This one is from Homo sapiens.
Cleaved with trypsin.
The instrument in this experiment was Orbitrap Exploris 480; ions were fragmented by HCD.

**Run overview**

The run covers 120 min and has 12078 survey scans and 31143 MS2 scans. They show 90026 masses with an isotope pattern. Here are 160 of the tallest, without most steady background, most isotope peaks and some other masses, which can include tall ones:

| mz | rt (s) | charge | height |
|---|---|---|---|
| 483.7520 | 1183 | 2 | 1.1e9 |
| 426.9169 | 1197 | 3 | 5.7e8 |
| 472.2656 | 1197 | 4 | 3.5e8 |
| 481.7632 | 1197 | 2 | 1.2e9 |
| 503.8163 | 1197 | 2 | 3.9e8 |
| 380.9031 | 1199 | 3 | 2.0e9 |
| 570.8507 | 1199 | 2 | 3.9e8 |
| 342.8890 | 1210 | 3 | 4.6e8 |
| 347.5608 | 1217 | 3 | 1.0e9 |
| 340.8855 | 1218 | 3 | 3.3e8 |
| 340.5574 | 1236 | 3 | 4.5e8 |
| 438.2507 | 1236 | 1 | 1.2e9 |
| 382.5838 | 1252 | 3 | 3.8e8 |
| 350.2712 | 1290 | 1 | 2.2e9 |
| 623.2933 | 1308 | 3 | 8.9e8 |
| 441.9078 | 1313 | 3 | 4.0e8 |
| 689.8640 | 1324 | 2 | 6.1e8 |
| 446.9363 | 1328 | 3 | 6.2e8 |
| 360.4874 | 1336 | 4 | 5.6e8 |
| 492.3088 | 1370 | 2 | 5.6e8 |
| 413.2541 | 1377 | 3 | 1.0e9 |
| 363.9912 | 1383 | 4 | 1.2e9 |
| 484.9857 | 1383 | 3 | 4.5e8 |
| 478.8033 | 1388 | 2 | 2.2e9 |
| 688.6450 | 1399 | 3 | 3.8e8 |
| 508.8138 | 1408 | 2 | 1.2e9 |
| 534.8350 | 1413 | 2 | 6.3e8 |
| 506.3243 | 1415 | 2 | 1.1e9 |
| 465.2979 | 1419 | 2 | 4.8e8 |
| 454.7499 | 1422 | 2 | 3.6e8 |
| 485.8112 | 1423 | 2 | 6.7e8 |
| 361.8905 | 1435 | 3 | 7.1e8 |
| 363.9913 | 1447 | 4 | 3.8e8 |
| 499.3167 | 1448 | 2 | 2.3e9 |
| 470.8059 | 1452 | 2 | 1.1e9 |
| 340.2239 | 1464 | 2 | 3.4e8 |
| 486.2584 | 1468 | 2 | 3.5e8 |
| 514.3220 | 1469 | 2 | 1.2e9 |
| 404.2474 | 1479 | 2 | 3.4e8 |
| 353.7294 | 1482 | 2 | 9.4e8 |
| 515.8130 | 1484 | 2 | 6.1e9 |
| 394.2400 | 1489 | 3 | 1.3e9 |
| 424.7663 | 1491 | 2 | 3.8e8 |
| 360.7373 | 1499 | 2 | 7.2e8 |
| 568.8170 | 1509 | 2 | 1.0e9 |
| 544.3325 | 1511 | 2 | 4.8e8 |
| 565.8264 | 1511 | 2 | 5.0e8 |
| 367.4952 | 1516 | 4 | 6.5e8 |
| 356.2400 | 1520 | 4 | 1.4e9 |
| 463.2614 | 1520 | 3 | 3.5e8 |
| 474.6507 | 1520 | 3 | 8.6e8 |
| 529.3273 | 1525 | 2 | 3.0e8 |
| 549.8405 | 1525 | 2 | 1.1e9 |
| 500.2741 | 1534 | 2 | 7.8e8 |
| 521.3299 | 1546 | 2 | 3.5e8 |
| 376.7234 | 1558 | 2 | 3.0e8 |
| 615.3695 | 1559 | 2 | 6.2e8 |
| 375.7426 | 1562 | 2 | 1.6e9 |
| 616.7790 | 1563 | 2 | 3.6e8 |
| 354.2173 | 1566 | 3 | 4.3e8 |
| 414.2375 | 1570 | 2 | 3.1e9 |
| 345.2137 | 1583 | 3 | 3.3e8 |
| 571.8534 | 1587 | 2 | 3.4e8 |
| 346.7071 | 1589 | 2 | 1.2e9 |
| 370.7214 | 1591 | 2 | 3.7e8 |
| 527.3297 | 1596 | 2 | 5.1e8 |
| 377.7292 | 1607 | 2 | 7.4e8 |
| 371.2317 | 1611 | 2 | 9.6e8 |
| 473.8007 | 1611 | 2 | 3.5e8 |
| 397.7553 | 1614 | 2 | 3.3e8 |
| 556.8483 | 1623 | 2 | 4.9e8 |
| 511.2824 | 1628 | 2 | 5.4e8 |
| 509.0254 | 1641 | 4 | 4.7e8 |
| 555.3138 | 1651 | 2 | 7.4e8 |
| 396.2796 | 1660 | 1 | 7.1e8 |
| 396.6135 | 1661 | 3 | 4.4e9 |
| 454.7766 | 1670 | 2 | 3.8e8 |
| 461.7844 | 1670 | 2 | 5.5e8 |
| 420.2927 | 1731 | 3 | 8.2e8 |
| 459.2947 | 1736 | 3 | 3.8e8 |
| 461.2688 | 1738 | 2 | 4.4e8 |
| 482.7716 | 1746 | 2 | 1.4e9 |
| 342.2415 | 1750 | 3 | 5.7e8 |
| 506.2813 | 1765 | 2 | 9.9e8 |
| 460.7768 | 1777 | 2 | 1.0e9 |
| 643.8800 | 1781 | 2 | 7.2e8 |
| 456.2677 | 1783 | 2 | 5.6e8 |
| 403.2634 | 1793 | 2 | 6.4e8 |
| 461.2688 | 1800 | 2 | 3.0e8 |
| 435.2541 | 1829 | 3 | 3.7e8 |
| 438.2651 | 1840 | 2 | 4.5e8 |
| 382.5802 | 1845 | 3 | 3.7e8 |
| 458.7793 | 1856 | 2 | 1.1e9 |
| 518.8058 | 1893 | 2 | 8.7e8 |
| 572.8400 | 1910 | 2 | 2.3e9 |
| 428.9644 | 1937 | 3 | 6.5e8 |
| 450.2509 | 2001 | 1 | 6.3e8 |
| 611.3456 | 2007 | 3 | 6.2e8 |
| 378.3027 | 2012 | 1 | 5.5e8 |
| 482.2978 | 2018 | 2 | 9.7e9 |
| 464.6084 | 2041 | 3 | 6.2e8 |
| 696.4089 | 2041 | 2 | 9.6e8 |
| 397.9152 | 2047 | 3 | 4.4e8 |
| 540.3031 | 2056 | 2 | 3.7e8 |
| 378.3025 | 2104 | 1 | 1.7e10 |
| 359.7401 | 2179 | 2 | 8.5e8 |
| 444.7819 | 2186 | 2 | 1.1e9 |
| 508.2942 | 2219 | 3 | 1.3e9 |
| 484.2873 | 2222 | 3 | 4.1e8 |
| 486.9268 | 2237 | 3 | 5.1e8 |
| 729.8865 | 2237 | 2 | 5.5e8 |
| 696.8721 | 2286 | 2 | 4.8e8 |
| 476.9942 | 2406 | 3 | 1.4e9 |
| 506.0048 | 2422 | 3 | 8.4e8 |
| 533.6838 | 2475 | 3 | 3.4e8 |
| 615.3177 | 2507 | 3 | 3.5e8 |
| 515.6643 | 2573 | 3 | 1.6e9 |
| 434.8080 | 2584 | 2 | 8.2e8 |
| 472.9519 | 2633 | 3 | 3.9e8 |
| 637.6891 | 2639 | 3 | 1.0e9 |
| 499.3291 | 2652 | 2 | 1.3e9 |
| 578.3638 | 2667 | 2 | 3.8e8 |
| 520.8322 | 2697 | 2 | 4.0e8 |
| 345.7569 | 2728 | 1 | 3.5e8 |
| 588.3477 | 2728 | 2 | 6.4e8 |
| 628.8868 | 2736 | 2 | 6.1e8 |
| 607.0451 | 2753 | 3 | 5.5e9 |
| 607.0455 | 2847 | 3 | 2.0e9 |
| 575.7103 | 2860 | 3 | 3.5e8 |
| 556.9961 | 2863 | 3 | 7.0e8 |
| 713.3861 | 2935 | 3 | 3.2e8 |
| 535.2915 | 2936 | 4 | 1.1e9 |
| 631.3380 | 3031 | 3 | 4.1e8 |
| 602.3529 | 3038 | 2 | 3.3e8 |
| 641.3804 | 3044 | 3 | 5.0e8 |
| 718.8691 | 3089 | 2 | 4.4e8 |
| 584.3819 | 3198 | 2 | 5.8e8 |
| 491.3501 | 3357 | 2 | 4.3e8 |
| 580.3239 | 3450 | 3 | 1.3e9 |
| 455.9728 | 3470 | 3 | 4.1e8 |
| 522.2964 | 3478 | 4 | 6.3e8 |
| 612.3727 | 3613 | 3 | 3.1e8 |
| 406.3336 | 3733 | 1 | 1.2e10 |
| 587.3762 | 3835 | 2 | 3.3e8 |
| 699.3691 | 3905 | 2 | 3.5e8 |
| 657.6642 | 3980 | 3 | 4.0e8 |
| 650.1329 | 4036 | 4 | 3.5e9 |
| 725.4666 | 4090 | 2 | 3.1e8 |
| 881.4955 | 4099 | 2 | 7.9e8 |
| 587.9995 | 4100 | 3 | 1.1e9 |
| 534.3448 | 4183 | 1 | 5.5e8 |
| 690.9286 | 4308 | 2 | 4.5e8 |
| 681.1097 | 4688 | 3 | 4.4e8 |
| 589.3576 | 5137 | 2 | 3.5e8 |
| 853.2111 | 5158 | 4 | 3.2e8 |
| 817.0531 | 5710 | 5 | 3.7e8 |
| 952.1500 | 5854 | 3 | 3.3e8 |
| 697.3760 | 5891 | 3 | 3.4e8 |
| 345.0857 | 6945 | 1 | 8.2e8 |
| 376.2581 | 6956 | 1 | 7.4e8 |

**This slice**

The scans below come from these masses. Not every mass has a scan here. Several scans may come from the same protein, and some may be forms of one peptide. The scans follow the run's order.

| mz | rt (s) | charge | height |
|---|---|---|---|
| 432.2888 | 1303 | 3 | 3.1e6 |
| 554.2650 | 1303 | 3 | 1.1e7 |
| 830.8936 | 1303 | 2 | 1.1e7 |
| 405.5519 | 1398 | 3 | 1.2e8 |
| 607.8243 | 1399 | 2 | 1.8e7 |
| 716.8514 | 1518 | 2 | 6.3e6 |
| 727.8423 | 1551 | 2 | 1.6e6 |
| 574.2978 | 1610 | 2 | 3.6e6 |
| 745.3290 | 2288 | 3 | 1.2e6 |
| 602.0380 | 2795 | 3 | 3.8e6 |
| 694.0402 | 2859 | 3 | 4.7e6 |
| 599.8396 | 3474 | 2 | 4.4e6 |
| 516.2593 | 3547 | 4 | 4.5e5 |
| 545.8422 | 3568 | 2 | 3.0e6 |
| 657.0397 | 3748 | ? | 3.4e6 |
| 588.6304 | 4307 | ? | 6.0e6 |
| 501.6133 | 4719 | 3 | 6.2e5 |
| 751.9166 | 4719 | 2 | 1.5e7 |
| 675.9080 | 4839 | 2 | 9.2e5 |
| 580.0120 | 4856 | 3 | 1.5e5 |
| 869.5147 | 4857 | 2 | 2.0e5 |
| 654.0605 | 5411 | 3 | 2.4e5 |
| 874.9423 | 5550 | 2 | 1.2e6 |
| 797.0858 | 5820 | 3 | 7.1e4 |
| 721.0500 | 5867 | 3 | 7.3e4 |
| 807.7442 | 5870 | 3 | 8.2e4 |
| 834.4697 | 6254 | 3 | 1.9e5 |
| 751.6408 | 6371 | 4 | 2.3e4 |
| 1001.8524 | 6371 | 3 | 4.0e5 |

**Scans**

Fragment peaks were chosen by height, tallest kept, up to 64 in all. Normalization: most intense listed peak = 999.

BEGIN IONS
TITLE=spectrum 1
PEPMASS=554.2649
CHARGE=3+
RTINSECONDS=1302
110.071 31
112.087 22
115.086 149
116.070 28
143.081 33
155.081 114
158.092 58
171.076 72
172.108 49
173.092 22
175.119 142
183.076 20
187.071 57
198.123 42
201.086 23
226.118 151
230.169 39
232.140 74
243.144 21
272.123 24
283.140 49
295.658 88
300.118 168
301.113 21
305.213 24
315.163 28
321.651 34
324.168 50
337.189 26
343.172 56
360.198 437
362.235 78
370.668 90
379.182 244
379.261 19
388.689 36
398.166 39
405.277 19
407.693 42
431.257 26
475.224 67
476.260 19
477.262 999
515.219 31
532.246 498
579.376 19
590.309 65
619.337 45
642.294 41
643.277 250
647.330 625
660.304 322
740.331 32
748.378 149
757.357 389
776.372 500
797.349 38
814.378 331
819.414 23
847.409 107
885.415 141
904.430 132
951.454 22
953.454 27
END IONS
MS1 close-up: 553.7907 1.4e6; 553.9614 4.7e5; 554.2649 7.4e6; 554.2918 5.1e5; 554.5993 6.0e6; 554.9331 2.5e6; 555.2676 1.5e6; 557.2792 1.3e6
Candidate sequences:
  [+304.2071]-GDP[+15.9949]GEAGPQGDQGR (0.90)
Protein: Collagen alpha-1(VI) chain (COL6A1, P12109)
Ion assignments:
ion	m/z
y1 +R	175.12
y2 +G	232.14
y3 +Q	360.20
y4 +D	475.22
y5 +G	532.25
y6 +Q	660.30
y7 +P	757.36
y7(2+)	379.18
y8 +G	814.38
y8(2+)	407.69
y9 +A	885.42
b1 +[+304.2071]-G	362.24
b2 +D	477.26
b3 +P[+15.9949]	590.31
b4 +G	647.33
b5 +E	776.37
b6 +A	847.41
b7 +G	904.43
y1-NH3	158.09
y3-NH3	343.17
y5-NH3	515.22
y6-H2O	642.29
y6-NH3	643.28
y6-H2O(2+)	321.65
y7-NH3	740.33
y7-NH3(2+)	370.67
y8-NH3	797.35
a4	619.34
a5	748.38
a6	819.41
internal-P[+15.9949]G-CO	143.08
internal-GP	155.08
internal-P[+15.9949]G	171.08
internal-EA-CO	173.09
internal-EA-H2O	183.08
internal-GE	187.07
internal-PQ-CO	198.12
internal-EA	201.09
internal-PQ	226.12
internal-GPQ	283.14
internal-P[+15.9949]GE	300.12
internal-QGD	301.11
internal-PQGD	398.17
imm R-NH3	112.09
intact tag	305.21

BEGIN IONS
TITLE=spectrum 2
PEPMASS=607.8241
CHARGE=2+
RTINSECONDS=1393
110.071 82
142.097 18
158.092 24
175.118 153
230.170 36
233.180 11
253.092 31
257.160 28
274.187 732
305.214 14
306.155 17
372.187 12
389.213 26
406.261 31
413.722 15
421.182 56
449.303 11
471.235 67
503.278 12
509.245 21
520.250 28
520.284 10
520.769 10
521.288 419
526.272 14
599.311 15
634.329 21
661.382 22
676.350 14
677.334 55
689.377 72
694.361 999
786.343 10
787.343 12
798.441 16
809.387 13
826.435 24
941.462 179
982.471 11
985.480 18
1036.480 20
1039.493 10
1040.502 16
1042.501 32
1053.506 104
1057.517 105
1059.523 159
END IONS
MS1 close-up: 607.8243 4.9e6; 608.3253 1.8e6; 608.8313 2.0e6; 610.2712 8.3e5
Candidate sequences:
  [+304.2071]-TDPAHDVR (0.99)
Protein: Collagen alpha-1(VI) chain (COL6A1, P12109)
Ion assignments:
ion	m/z
y1 +R	175.12
y2 +V	274.19
y3 +D	389.21
y4 +H	526.27
y6 +PA	694.36
y7 +D	809.39
b1 +[+304.2071]-T	406.26
b2 +D	521.29
b4 +PA	689.38
b5 +H	826.44
b5(2+)	413.72
b6 +D	941.46
b6(2+)	471.24
b7(2+) +V	520.77
y1-NH3	158.09
y2-NH3	257.16
y3-NH3	372.19
y4-NH3	509.25
y6-H2O	676.35
y6-NH3	677.33
b2-H2O	503.28
a4	661.38
a5	798.44
precursor-NH3(2+)	599.31
internal-HD	253.09
internal-PAH	306.16
internal-DPAH	421.18
internal-PAHDV	520.25
imm H	110.07
intact tag	305.21

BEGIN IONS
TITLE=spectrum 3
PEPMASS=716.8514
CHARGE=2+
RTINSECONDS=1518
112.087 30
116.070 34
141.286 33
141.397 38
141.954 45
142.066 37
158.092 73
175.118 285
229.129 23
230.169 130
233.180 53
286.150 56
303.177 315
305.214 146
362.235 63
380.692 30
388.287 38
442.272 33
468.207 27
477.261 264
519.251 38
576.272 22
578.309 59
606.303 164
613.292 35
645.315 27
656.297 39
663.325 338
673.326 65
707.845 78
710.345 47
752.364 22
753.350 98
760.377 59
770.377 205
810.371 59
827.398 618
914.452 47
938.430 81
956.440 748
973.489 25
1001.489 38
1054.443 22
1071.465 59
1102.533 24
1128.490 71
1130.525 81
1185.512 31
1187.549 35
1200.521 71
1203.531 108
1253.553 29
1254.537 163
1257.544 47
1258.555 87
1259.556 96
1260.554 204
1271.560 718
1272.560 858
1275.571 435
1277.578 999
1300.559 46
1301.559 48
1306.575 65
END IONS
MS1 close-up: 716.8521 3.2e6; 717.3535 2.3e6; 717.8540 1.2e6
Candidate sequences:
  [+304.2071]-GDEGPPGSEGAR (0.99)
Protein: Collagen alpha-1(VI) chain (COL6A1, P12109)
Ion assignments:
ion	m/z
y1 +R	175.12
y3 +GA	303.18
y5 +SE	519.25
y6 +G	576.27
y7 +P	673.33
y8 +P	770.38
y9 +G	827.40
y10 +E	956.44
y11 +D	1071.47
b1 +[+304.2071]-G	362.24
b2 +D	477.26
b3 +E	606.30
b4 +G	663.33
b5 +P	760.38
b7 +PG	914.45
b8 +S	1001.49
b9 +E	1130.53
b10 +G	1187.55
y1-NH3	158.09
y2-NH3	229.13
y3-NH3	286.15
y7-NH3	656.30
y8-H2O	752.36
y8-NH3	753.35
y9-NH3	810.37
y10-H2O	938.43
y11-NH3	1054.44
b4-H2O	645.32
a3	578.31
a8	973.49
a9	1102.53
precursor-H2O(2+)	707.85
internal-PPGSE	468.21
imm R-NH3	112.09
intact tag	305.21

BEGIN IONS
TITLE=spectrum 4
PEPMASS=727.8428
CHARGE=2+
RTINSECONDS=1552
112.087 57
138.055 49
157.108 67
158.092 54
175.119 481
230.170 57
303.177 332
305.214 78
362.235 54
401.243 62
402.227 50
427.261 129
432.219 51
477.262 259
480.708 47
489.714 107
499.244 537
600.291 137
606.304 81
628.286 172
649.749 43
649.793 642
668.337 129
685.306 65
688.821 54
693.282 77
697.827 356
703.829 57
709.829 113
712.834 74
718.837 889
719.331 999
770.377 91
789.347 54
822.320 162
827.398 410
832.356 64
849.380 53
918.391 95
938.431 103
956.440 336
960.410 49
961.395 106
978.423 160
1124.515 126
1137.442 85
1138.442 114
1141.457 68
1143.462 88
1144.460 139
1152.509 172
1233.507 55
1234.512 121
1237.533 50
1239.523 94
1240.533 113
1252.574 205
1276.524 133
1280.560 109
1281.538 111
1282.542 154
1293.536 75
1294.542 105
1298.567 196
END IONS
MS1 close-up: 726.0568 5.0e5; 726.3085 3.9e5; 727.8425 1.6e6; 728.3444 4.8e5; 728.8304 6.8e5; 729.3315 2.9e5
Relative to scan 3, this peptide measures about 21.98 Da heavier. Shared peaks include scan 3's b1, y1, y3, y8, y9 and y10. Shifted by that mass: scan 3's b2 to 499.24, b3 to 628.29, b4 to 685.31, b9 to 1152.51.
Candidate sequences:
  [+304.2071]-GDEGPPGSEGAR and a sodium ion in place of a proton (+21.982 Da), position not fixed by the fragments (0.90)
Protein: Collagen alpha-1(VI) chain (COL6A1, P12109)
Ion assignments:
ion	m/z
y1 +R	175.12
y3 +GA	303.18
y4 +E	432.22
y8	770.38
y9 +G	827.40
y10 +E	956.44
b1 +[+304.2071]-G	362.24
b2 +D[+21.9819]	499.24
b3 +E	628.29
b4 +G	685.31
b9	1152.51
b11 +GA	1280.56
y1-H2O	157.11
y1-NH3	158.09
y10-H2O	938.43
a3	600.29
a9	1124.52
a11	1252.57
precursor-H2O(2+)	718.84
precursor-NH3(2+)	719.33
imm R-NH3	112.09
intact tag	305.21

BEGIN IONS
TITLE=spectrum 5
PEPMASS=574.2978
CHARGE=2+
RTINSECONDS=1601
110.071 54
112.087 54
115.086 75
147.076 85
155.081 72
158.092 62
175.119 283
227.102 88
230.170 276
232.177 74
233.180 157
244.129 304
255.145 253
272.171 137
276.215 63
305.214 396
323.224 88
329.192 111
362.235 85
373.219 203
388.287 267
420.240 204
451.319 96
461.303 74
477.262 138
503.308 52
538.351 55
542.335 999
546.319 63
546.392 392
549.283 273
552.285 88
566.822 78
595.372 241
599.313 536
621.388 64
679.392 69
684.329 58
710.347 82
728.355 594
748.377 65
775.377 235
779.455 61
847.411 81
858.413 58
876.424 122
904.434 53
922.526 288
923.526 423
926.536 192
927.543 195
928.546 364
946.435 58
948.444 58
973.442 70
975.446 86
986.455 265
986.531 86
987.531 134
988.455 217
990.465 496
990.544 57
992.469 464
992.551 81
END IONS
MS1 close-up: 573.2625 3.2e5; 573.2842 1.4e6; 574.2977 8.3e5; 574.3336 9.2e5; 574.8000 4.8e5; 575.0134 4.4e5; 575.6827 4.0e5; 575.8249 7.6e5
Candidate sequences:
  [+304.2071]-DEPETPR (0.98)
Protein: Collagen alpha-1(VI) chain (COL6A1, P12109)
Ion assignments:
ion	m/z
y1 +R	175.12
y2 +P	272.17
y3 +T	373.22
y5 +PE	599.31
y6 +E	728.36
b1 +[+304.2071]-D	420.24
b2 +E	549.28
b4 +PE	775.38
b5 +T	876.42
y1-NH3	158.09
y2-NH3	255.15
y6-H2O	710.35
b5-H2O	858.41
imm R-NH3	112.09
intact tag	305.21

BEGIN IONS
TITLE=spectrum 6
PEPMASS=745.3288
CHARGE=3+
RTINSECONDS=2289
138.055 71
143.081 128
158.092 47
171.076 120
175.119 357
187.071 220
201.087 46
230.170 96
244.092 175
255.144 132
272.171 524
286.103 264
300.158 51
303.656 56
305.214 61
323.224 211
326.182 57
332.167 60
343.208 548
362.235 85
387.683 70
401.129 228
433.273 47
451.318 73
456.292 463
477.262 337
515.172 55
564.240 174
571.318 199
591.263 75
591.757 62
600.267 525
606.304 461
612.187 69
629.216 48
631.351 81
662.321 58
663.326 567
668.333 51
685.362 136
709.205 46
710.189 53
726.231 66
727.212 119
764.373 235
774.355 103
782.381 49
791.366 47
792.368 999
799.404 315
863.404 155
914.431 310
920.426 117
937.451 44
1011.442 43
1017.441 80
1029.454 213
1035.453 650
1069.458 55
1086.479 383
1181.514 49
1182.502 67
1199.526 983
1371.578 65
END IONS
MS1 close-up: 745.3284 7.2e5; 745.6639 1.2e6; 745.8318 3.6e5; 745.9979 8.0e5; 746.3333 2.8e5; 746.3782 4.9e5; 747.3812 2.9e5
Candidate sequences:
  [+304.2071]-GDEGEAGDP[+15.9949]GDDNNDIAPR (0.90)
Protein: Collagen alpha-1(VI) chain (COL6A1, P12109)
Ion assignments:
ion	m/z
y1 +R	175.12
y2 +P	272.17
y3 +A	343.21
y4 +I	456.29
y5 +D	571.32
y6 +N	685.36
y7 +N	799.40
y8 +D	914.43
y9 +D	1029.45
y10 +G	1086.48
y11 +P[+15.9949]	1199.53
y11(2+)	600.27
y13 +GD	1371.58
b1 +[+304.2071]-G	362.24
b2 +D	477.26
b3 +E	606.30
b4 +G	663.33
b5 +E	792.37
b6 +A	863.40
b7 +G	920.43
b8 +D	1035.45
y1-NH3	158.09
y2-NH3	255.14
y3-NH3	326.18
y6-NH3	668.33
y7-NH3	782.38
y9-H2O	1011.44
y10-NH3	1069.46
y11-H2O	1181.51
y11-NH3	1182.50
y11-H2O(2+)	591.26
y11-NH3(2+)	591.76
b5-H2O	774.36
b8-H2O	1017.44
a5	764.37
internal-P[+15.9949]G-CO	143.08
internal-P[+15.9949]G	171.08
internal-EG	187.07
internal-EA	201.09
internal-AGD	244.09
internal-GDP[+15.9949]	286.10
internal-DP[+15.9949]GD	401.13
internal-P[+15.9949]GDDN	515.17
internal-P[+15.9949]GDDNN	629.22
intact tag	305.21

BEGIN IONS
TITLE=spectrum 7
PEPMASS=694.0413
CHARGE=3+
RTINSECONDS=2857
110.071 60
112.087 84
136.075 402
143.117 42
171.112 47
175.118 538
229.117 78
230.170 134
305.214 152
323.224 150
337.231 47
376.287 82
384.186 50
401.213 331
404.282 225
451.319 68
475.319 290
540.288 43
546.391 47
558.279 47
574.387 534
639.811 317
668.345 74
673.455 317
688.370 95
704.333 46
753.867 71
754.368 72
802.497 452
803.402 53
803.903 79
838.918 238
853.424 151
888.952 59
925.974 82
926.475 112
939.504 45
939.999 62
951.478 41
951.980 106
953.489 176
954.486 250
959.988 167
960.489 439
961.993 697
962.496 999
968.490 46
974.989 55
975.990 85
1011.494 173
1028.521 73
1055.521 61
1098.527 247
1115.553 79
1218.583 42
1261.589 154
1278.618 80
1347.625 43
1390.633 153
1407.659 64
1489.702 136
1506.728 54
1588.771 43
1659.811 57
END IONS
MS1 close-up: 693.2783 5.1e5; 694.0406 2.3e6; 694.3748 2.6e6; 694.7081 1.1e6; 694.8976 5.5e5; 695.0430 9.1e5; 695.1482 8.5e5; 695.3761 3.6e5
Candidate sequences:
  [+304.2071]-VAVVQ[+0.9840]YSGTGQQRPER (0.99)
Protein: Collagen alpha-1(VI) chain (COL6A1, P12109)
Ion assignments:
ion	m/z
y1 +R	175.12
y3 +PE	401.21
y9	1028.52
y10 +S	1115.55
y10(2+)	558.28
y11 +Y	1278.62
y11(2+)	639.81
y12 +Q[+0.9840]	1407.66
y12(2+)	704.33
y13 +V	1506.73
y13(2+)	753.87
y14(2+) +V	803.40
y15(2+) +A	838.92
b1 +[+304.2071]-V	404.28
b2 +A	475.32
b3 +V	574.39
b4 +V	673.46
b5 +Q[+0.9840]	802.50
y3-NH3	384.19
y4-NH3	540.29
y5-NH3	668.35
y7-NH3	853.42
y9-NH3	1011.49
y10-NH3	1098.53
y11-NH3	1261.59
y12-NH3	1390.63
y13-NH3	1489.70
y14-NH3	1588.77
y15-NH3	1659.81
a1	376.29
a3	546.39
precursor-NH3(3+)	688.37
internal-AV-CO	143.12
internal-AV	171.11
internal-VQ[+0.9840]	229.12
imm R-NH3	112.09
imm Y	136.08
intact tag	305.21
y13(2+) 13C	754.37
y14(2+) 13C	803.90

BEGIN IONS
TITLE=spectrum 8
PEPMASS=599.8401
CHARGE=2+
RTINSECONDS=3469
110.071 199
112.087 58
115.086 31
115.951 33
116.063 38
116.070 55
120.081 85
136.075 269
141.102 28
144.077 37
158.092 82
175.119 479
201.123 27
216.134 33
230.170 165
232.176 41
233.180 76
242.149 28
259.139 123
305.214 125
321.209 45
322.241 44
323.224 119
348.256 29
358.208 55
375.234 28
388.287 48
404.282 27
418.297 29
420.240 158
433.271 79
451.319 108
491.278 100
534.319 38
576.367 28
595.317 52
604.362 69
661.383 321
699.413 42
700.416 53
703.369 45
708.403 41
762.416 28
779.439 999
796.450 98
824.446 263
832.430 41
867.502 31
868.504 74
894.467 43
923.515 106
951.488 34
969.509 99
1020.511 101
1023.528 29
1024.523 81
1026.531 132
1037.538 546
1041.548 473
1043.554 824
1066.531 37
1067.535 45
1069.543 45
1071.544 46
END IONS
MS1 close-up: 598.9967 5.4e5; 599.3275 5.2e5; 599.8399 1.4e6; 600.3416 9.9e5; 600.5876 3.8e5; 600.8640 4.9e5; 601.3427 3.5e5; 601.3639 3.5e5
Candidate sequences:
  [+304.2071]-DALGYVTR (0.99)
Protein: Collagen alpha-1(VI) chain (COL6A1, P12109)
Ion assignments:
ion	m/z
y1 +R	175.12
y3 +VT	375.23
y5 +GY	595.32
y6 +L	708.40
y7 +A	779.44
b1 +[+304.2071]-D	420.24
b2 +A	491.28
b3 +L	604.36
b4 +G	661.38
b5 +Y	824.45
b6 +V	923.52
y1-NH3	158.09
y2-NH3	259.14
y3-NH3	358.21
y7-NH3	762.42
a3	576.37
a5	796.45
internal-VT	201.12
internal-ALG	242.15
imm R-NH3	112.09
imm Y	136.08
intact tag	305.21

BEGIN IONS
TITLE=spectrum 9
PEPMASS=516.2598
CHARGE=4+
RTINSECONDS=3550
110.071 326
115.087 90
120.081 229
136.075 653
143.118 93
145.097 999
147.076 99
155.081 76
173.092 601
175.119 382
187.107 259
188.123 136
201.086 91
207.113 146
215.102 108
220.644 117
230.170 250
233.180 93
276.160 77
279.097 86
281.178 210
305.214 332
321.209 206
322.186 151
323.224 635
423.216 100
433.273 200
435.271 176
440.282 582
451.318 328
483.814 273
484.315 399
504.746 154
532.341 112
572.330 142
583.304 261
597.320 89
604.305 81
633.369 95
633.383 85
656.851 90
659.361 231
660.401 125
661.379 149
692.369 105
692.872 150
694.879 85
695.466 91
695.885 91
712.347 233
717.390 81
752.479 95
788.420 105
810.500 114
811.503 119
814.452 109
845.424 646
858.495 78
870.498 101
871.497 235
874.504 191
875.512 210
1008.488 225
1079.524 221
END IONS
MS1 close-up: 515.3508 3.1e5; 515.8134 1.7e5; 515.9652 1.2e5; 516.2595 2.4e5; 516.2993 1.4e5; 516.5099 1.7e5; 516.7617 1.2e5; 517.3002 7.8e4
Candidate sequences:
  [+304.2071]-TAEYDVAYGESHLFR (0.99)
Protein: Collagen alpha-1(VI) chain (COL6A1, P12109)
Ion assignments:
ion	m/z
y1 +R	175.12
y2 +F	322.19
y3 +L	435.27
y4 +H	572.33
y5 +S	659.36
y7 +GE	845.42
y7(2+)	423.22
y8 +Y	1008.49
y8(2+)	504.75
y9 +A	1079.52
imm H	110.07
imm F	120.08
imm Y	136.08
intact tag	305.21

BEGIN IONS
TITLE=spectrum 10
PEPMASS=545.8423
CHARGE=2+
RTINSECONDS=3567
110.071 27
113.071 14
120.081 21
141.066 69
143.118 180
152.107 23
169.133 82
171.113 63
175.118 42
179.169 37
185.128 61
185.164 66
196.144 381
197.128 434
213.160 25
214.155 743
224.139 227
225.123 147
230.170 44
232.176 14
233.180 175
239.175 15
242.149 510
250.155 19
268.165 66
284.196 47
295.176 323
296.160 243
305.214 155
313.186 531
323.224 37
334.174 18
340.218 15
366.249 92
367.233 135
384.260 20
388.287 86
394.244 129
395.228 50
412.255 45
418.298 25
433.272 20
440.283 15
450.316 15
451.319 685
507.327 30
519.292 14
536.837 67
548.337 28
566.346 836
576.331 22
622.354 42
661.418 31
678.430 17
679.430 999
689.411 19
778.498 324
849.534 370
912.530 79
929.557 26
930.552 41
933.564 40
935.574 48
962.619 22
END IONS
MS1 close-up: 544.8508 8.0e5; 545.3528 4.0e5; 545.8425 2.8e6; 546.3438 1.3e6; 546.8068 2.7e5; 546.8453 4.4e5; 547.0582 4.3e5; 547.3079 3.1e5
Candidate sequences:
  QLAVLDK[+304.2071] (0.99)
Protein: Vitamin K-dependent protein S (PROS1, P07225)
Ion assignments:
ion	m/z
y1 +K[+304.2071]	451.32
y2 +D	566.35
y3 +L	679.43
y4 +V	778.50
y5 +A	849.53
y6 +L	962.62
b2 +QL	242.15
b3 +A	313.19
b4 +V	412.26
y2-H2O	548.34
y3-H2O	661.42
b2-H2O	224.14
b2-NH3	225.12
b3-H2O	295.18
b3-NH3	296.16
b4-H2O	394.24
b4-NH3	395.23
b5-H2O	507.33
b6-H2O	622.35
a2	214.16
a4	384.26
precursor-H2O(2+)	536.84
internal-AV-CO	143.12
internal-AV	171.11
internal-LA	185.13
internal-VL-CO	185.16
internal-VL	213.16
internal-LAV	284.20
intact tag	305.21

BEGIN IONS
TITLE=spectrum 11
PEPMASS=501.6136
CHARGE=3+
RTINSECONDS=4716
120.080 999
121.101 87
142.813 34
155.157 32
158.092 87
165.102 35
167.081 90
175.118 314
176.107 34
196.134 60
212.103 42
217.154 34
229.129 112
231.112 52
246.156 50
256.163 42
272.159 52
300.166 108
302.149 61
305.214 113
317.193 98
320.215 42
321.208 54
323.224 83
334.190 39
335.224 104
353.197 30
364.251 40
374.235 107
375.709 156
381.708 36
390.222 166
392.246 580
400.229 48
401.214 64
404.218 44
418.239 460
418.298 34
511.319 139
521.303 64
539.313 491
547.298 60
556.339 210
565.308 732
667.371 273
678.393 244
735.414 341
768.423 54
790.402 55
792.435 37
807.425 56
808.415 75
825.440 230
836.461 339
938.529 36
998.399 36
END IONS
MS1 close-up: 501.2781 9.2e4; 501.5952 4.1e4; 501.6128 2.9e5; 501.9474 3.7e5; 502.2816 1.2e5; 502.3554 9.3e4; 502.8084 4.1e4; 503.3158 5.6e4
Candidate sequences:
  [+304.2071]-SFQTGLFTAAR (0.99)
Protein: Vitamin K-dependent protein S (PROS1, P07225)
Ion assignments:
ion	m/z
y1 +R	175.12
y2 +A	246.16
y3 +A	317.19
y4 +T	418.24
y5 +F	565.31
y6 +L	678.39
y7 +G	735.41
y8 +T	836.46
b1 +[+304.2071]-S	392.25
b2 +F	539.31
b3 +Q	667.37
b4 +T	768.42
b5 +G	825.44
b6 +L	938.53
y1-NH3	158.09
y2-NH3	229.13
y3-NH3	300.17
y4-H2O	400.23
y4-NH3	401.21
y5-H2O	547.30
b2-H2O	521.30
b5-H2O	807.43
b5-NH3	808.42
a1	364.25
a2	511.32
internal-TGL	272.16
imm F	120.08
intact tag	305.21

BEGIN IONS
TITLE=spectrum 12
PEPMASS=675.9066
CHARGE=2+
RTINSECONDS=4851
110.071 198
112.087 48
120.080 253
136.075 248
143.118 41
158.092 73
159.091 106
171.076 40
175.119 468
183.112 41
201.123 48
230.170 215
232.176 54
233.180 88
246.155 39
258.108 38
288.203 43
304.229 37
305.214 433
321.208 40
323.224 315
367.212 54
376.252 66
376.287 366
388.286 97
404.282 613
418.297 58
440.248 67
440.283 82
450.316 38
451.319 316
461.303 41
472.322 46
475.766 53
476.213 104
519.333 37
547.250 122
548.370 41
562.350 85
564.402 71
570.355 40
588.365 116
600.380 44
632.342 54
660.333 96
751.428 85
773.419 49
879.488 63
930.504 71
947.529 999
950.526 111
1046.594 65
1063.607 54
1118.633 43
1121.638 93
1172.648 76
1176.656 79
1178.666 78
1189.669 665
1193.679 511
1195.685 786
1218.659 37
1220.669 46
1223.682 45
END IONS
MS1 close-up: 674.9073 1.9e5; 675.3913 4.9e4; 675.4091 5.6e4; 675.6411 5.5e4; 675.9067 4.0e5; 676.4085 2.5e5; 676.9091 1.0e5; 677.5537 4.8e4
Candidate sequences:
  [+304.2071]-VPSYQALLR (0.99)
Protein: Collagen alpha-1(VI) chain (COL6A1, P12109)
Ion assignments:
ion	m/z
y1 +R	175.12
y2 +L	288.20
y4 +AL	472.32
y5 +Q	600.38
y8 +PSY	947.53
b1 +[+304.2071]-V	404.28
b3 +PS	588.37
b4 +Y	751.43
b5 +Q	879.49
b6 +A	950.53
b7 +L	1063.61
y1-NH3	158.09
y8-NH3	930.50
b3-H2O	570.36
a1	376.29
internal-PSYQ	476.21
internal-PSYQA	547.25
internal-PSYQAL	660.33
imm R-NH3	112.09
imm Y	136.08
intact tag	305.21

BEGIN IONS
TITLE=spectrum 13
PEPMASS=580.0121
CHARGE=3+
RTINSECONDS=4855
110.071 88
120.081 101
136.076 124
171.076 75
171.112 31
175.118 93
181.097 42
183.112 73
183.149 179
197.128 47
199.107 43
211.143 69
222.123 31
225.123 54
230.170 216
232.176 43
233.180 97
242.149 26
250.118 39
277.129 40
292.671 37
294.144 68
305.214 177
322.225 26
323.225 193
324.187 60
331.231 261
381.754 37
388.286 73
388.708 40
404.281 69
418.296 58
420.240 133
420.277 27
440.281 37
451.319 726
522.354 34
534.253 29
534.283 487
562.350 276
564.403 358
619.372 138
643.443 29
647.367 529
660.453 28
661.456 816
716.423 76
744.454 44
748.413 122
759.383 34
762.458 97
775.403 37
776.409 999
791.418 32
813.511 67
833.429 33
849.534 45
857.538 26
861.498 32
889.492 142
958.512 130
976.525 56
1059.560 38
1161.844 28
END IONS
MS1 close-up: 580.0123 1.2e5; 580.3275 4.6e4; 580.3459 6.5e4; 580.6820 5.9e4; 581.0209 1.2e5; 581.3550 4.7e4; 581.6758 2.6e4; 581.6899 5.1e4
Candidate sequences:
  [+304.2071]-N[+0.9840]NLELSTPLK[+304.2071] (0.98)
Protein: Vitamin K-dependent protein S (PROS1, P07225)
Ion assignments:
ion	m/z
y1 +K[+304.2071]	451.32
y2 +L	564.40
y3 +P	661.46
y3(2+)	331.23
y4(2+) +T	381.75
y5 +S	849.53
b1 +[+304.2071]-N[+0.9840]	420.24
b2 +N	534.28
b3 +L	647.37
b4 +E	776.41
b5 +L	889.49
b6 +S	976.53
y3-H2O	643.44
b4-NH3	759.38
b6-H2O	958.51
b7-H2O	1059.56
a3	619.37
a4	748.41
a5	861.50
internal-TP-CO	171.11
internal-TP-H2O	181.10
internal-PL-CO	183.15
internal-TP	199.11
internal-PL	211.14
intact tag	305.21

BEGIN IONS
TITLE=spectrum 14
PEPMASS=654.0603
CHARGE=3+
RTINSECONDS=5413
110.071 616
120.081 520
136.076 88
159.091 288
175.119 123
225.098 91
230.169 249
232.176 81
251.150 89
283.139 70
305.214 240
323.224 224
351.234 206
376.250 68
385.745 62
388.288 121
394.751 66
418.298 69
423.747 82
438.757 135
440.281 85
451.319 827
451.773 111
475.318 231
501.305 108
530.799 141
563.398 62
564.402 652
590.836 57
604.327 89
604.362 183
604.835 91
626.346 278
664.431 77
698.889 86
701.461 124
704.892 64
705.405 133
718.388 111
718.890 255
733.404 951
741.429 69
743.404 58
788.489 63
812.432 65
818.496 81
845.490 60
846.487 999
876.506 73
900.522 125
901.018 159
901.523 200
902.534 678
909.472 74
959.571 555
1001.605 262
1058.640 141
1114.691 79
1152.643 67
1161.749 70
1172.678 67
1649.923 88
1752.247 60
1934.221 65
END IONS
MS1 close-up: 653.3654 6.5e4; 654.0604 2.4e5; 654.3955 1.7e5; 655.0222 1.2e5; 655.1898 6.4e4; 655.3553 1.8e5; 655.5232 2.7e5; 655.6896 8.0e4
Candidate sequences:
  [+304.2071]-GLEQ[+0.9840]LLVGGSHLK[+304.2071] (0.99)
Protein: Collagen alpha-1(VI) chain (COL6A1, P12109)
Ion assignments:
ion	m/z
y1 +K[+304.2071]	451.32
y2 +L	564.40
y3 +H	701.46
y3(2+)	351.23
y4 +S	788.49
y4(2+)	394.75
y6 +GG	902.53
y6(2+)	451.77
y7 +V	1001.61
y7(2+)	501.31
y8 +L	1114.69
b2 +[+304.2071]-GL	475.32
b3 +E	604.36
b4 +Q[+0.9840]	733.40
b5 +L	846.49
b6 +L	959.57
b7 +V	1058.64
b9 +GG	1172.68
b11(2+) +SH	698.89
y4-H2O(2+)	385.75
a4	705.41
a5	818.50
internal-SH	225.10
internal-HL	251.15
imm H	110.07
intact tag	305.21

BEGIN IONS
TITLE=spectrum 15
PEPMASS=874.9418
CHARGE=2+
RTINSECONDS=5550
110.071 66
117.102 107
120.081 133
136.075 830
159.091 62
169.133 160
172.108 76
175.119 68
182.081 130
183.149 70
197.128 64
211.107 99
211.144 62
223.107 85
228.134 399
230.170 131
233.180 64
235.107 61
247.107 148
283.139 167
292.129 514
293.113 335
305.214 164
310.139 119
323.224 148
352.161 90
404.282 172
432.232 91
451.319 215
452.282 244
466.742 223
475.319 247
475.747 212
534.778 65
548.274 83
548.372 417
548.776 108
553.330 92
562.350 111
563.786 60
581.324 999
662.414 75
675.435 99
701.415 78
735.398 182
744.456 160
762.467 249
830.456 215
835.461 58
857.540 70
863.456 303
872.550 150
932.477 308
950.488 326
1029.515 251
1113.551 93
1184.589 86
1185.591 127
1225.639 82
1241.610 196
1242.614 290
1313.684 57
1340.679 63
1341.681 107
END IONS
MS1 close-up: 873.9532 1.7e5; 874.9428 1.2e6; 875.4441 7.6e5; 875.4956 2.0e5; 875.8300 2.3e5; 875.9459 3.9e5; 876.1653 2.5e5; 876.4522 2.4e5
Candidate sequences:
  [+304.2071]-FEPGQSYAGVVQY (0.99)
Protein: Collagen alpha-1(VI) chain (COL6A1, P12109)
Ion assignments:
ion	m/z
y1 +Y	182.08
y2 +Q	310.14
b1 +[+304.2071]-F	452.28
b2 +E	581.32
b4 +PG	735.40
b5 +Q	863.46
b6 +S	950.49
b7 +Y	1113.55
b8 +A	1184.59
b9 +G	1241.61
b10 +V	1340.68
y2-H2O	292.13
y2-NH3	293.11
y5-NH3	548.27
b6-H2O	932.48
a2	553.33
a5	835.46
internal-AGV	228.13
internal-PGQ	283.14
imm F	120.08
imm Y	136.08
intact tag	305.21
b9 13C	1242.61

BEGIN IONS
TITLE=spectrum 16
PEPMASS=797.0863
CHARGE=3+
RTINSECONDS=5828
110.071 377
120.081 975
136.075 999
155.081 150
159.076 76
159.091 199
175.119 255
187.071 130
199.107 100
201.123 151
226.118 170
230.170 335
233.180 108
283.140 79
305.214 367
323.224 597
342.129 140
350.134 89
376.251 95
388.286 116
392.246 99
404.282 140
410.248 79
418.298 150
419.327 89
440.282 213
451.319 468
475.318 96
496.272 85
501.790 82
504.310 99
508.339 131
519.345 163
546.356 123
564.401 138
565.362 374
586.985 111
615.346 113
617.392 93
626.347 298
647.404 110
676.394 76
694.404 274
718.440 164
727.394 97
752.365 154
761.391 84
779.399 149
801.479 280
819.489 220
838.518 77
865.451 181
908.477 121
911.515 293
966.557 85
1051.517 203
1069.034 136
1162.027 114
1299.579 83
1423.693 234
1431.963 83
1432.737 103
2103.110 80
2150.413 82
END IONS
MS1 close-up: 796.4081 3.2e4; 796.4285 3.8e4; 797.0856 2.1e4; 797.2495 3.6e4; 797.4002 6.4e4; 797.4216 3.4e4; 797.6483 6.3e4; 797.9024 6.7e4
Candidate sequences:
  [+304.2071]-TLQATFPGAFGELYTQNAR (0.95)
Protein: Glypican-1 (GPC1, P35052)
Ion assignments:
ion	m/z
y1 +R	175.12
y6	752.37
y7 +L	865.45
y9 +GE	1051.52
y13	1423.69
b2 +[+304.2071]-TL	519.35
b3 +Q	647.40
b4 +A	718.44
b5 +T	819.49
b6 +F	966.56
b5-H2O	801.48
internal-PGA	226.12
imm F	120.08
imm Y	136.08
intact tag	305.21

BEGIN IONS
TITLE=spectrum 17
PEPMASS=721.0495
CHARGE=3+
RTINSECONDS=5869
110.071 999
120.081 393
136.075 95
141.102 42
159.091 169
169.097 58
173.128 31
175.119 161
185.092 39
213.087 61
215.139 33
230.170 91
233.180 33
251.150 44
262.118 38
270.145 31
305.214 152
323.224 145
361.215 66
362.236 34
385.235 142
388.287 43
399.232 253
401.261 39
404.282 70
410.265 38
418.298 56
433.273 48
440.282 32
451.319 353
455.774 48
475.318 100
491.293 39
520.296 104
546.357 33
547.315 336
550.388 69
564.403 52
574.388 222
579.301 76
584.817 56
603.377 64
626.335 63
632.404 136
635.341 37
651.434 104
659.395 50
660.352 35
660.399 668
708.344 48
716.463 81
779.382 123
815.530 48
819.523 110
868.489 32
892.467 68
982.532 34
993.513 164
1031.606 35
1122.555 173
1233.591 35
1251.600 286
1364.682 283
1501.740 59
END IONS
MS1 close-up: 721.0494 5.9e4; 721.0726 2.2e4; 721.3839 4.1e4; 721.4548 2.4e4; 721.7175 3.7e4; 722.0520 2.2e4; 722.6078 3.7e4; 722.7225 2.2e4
Candidate sequences:
  [+304.2071]-GANLHLEETLAEFWAR (0.99)
Protein: Glypican-1 (GPC1, P35052)
Ion assignments:
ion	m/z
y1 +R	175.12
y4 +FWA	579.30
y5 +E	708.34
y6 +A	779.38
y7 +L	892.47
y8 +T	993.51
y9 +E	1122.56
y10 +E	1251.60
y11 +L	1364.68
y12 +H	1501.74
b1 +[+304.2071]-G	362.24
b2 +A	433.27
b3 +N	547.32
b4 +L	660.40
b5(2+) +H	399.23
b6(2+) +L	455.77
b7(2+) +E	520.30
b8(2+) +E	584.82
b9(2+) +T	635.34
y10-H2O	1233.59
b9-H2O(2+)	626.34
a4	632.40
internal-TL	215.14
internal-LH	251.15
imm H	110.07
imm F	120.08
imm W	159.09
intact tag	305.21

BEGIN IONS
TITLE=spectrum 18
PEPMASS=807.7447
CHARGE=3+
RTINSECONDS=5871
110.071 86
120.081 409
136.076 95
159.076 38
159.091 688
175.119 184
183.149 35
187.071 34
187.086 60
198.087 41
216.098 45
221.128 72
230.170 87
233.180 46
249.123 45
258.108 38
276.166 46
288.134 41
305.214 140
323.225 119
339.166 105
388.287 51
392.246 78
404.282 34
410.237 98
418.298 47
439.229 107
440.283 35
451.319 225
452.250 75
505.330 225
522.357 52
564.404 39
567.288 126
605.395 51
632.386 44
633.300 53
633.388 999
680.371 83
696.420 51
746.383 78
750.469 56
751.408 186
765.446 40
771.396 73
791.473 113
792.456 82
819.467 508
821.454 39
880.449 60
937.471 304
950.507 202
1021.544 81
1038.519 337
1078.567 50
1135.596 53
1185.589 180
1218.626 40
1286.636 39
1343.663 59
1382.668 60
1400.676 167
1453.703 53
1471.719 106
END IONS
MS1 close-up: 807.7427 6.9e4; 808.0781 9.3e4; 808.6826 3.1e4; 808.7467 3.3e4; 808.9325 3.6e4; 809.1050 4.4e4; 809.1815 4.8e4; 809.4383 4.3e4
Candidate sequences:
  [+304.2071]-SLQWMAGGTFTGEALQYTR (0.99)
Protein: Collagen alpha-1(VI) chain (COL6A1, P12109)
Ion assignments:
ion	m/z
y1 +R	175.12
y2 +T	276.17
y3 +Y	439.23
y4 +Q	567.29
y5 +L	680.37
y6 +A	751.41
y7 +E	880.45
y8 +G	937.47
y9 +T	1038.52
y10 +F	1185.59
y11 +T	1286.64
y12 +G	1343.66
y13 +G	1400.68
y14 +A	1471.72
b1 +[+304.2071]-S	392.25
b2 +L	505.33
b3 +Q	633.39
b4 +W	819.47
b5 +M	950.51
b6 +A	1021.54
b7 +G	1078.57
b8 +G	1135.60
y13-H2O	1382.67
y14-H2O	1453.70
b9-H2O	1218.63
a3	605.40
a4	791.47
internal-GT	159.08
internal-GE	187.07
internal-GGT-H2O	198.09
internal-GGT	216.10
internal-TF-CO	221.13
internal-TF	249.12
internal-GEA	258.11
imm F	120.08
imm Y	136.08
imm W	159.09
intact tag	305.21

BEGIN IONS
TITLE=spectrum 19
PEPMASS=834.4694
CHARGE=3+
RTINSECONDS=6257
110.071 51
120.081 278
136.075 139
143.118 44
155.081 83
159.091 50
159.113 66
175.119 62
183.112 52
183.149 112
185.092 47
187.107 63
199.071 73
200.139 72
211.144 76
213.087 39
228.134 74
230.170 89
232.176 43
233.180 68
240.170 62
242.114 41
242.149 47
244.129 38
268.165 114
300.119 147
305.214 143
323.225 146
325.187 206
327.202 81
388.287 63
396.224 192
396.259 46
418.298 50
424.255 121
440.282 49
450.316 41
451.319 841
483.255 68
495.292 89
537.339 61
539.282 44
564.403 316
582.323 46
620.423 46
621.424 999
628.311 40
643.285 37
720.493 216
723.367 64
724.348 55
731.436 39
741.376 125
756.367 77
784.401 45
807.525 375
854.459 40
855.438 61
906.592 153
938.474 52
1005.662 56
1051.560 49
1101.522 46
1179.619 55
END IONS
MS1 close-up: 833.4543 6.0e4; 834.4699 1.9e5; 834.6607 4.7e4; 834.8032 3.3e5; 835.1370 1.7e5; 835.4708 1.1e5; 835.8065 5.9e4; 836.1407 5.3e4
Candidate sequences:
  DTTPLNVLC[+57.0215]SPGIQVVSVGIK[+304.2071] (0.99)
Protein: Collagen alpha-1(VI) chain (COL6A1, P12109)
Ion assignments:
ion	m/z
y1 +K[+304.2071]	451.32
y2 +I	564.40
y3 +G	621.42
y4 +V	720.49
y5 +S	807.53
y6 +V	906.59
y7 +V	1005.66
b7	741.38
b8 +L	854.46
b10 +C[+57.0215]S	1101.52
b2-H2O	199.07
b3-H2O	300.12
b7-H2O	723.37
b7-NH3	724.35
internal-PG	155.08
internal-VS-CO	159.11
internal-PL-CO	183.15
internal-SP	185.09
internal-VS	187.11
internal-LN-CO	200.14
internal-PL	211.14
internal-LN	228.13
internal-SPG	242.11
internal-IQ	242.15
internal-SVG	244.13
internal-PGI	268.17
internal-PLN	325.19
internal-LNV	327.20
internal-PGIQ	396.22
internal-PLNV	424.26
internal-LNVL	440.28
internal-PGIQV	495.29
internal-PLNVL	537.34
intact tag	305.21

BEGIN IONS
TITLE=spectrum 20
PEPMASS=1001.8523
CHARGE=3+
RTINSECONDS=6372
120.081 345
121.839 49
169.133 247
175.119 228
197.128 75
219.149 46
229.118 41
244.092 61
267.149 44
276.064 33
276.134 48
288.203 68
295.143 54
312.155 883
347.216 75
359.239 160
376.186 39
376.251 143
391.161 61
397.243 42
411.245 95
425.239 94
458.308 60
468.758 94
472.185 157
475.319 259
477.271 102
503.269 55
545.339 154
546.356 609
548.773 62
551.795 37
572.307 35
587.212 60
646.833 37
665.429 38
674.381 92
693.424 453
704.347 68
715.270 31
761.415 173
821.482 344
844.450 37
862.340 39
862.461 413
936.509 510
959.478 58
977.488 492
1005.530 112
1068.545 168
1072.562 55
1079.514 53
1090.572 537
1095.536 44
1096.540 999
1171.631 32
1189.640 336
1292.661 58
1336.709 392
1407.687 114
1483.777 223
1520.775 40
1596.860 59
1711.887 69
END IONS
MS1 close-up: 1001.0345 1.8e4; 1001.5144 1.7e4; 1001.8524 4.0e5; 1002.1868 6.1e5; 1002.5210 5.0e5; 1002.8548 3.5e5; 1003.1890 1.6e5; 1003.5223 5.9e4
Candidate sequences:
  [+304.2071]-AVAFQDC[+57.0215]PVDLFFVLDTSESVALR (0.99)
Protein: Collagen alpha-1(VI) chain (COL6A1, P12109)
Ion assignments:
ion	m/z
y1 +R	175.12
y2 +L	288.20
y3 +A	359.24
y4 +V	458.31
y5 +S	545.34
y6 +E	674.38
y7 +S	761.42
y8 +T	862.46
y9 +D	977.49
y10 +L	1090.57
y11 +V	1189.64
y12 +F	1336.71
y13 +F	1483.78
y14 +L	1596.86
y15 +D	1711.89
b1 +[+304.2071]-A	376.25
b2 +V	475.32
b3 +A	546.36
b4 +F	693.42
b5 +Q	821.48
b6 +D	936.51
b7 +C[+57.0215]	1096.54
b9 +PV	1292.66
b10 +D	1407.69
b11 +L	1520.78
y8-H2O	844.45
y9-H2O	959.48
y10-H2O	1072.56
y11-H2O	1171.63
b7-NH3	1079.51
a4	665.43
a7	1068.55
internal-PV-CO	169.13
internal-PV	197.13
internal-DL	229.12
internal-QD	244.09
internal-FF-CO	267.15
internal-DC[+57.0215]	276.06
internal-FQ	276.13
internal-FF	295.14
internal-PVD	312.16
internal-DLF	376.19
internal-FQD	391.16
internal-PVDL	425.24
internal-DC[+57.0215]PV	472.19
internal-PVDLF	572.31
imm F	120.08

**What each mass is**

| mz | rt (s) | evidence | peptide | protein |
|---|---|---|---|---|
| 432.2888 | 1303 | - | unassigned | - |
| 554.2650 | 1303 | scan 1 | [+304.2071]-GDP[+15.9949]GEAGPQGDQGR | COL6A1 |
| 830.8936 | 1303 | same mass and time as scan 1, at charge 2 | [+304.2071]-GDP[+15.9949]GEAGPQGDQGR | COL6A1 |
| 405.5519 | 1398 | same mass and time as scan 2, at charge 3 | [+304.2071]-TDPAHDVR | COL6A1 |
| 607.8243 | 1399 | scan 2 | [+304.2071]-TDPAHDVR | COL6A1 |
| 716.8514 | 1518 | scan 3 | [+304.2071]-GDEGPPGSEGAR | COL6A1 |
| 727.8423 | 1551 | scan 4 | [+304.2071]-GDEGPPGSEGAR and a sodium ion in place of a proton (+21.982 Da), position not fixed by the fragments | COL6A1 |
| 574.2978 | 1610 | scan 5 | [+304.2071]-DEPETPR | COL6A1 |
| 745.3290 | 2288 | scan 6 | [+304.2071]-GDEGEAGDP[+15.9949]GDDNNDIAPR | COL6A1 |
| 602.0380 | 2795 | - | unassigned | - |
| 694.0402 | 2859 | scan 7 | [+304.2071]-VAVVQ[+0.9840]YSGTGQQRPER | COL6A1 |
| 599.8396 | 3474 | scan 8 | [+304.2071]-DALGYVTR | COL6A1 |
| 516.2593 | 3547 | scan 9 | [+304.2071]-TAEYDVAYGESHLFR | COL6A1 |
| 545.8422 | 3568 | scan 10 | QLAVLDK[+304.2071] | PROS1 |
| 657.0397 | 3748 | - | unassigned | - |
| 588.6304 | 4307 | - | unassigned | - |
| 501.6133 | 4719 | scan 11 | [+304.2071]-SFQTGLFTAAR | PROS1 |
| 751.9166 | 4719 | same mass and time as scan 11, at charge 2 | [+304.2071]-SFQTGLFTAAR | PROS1 |
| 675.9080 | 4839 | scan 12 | [+304.2071]-VPSYQALLR | COL6A1 |
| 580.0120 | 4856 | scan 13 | [+304.2071]-N[+0.9840]NLELSTPLK[+304.2071] | PROS1 |
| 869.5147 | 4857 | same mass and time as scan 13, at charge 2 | [+304.2071]-N[+0.9840]NLELSTPLK[+304.2071] | PROS1 |
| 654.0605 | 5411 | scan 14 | [+304.2071]-GLEQ[+0.9840]LLVGGSHLK[+304.2071] | COL6A1 |
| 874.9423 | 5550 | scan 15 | [+304.2071]-FEPGQSYAGVVQY | COL6A1 |
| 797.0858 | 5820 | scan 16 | [+304.2071]-TLQATFPGAFGELYTQNAR | GPC1 |
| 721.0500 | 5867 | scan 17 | [+304.2071]-GANLHLEETLAEFWAR | GPC1 |
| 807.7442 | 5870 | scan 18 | [+304.2071]-SLQWMAGGTFTGEALQYTR | COL6A1 |
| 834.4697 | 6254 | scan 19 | DTTPLNVLC[+57.0215]SPGIQVVSVGIK[+304.2071] | COL6A1 |
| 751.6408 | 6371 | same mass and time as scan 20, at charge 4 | [+304.2071]-AVAFQDC[+57.0215]PVDLFFVLDTSESVALR | COL6A1 |
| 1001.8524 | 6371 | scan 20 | [+304.2071]-AVAFQDC[+57.0215]PVDLFFVLDTSESVALR | COL6A1 |

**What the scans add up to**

- Scans 1, 2, 3, 4, 5, 6, 7, 8, 9, 12, 14, 15, 18, 19 and 20: 14 peptides of Collagen alpha-1(VI) chain (COL6A1, P12109). These scans cover residues 21-51, 136-148, 443-456, 479-490, 547-565, 653-665, 693-711, 737-757, 865-888, 918-925 and 991-1014 of its 1028 residues.
- Scans 10, 11 and 13: 3 peptides of Vitamin K-dependent protein S (PROS1, P07225). These scans cover residues 91-101, 582-591 and 603-609 of its 676 residues.
- Scans 16 and 17: 2 peptides of Glypican-1 (GPC1, P35052). These scans cover residues 121-139 and 154-169 of its 558 residues.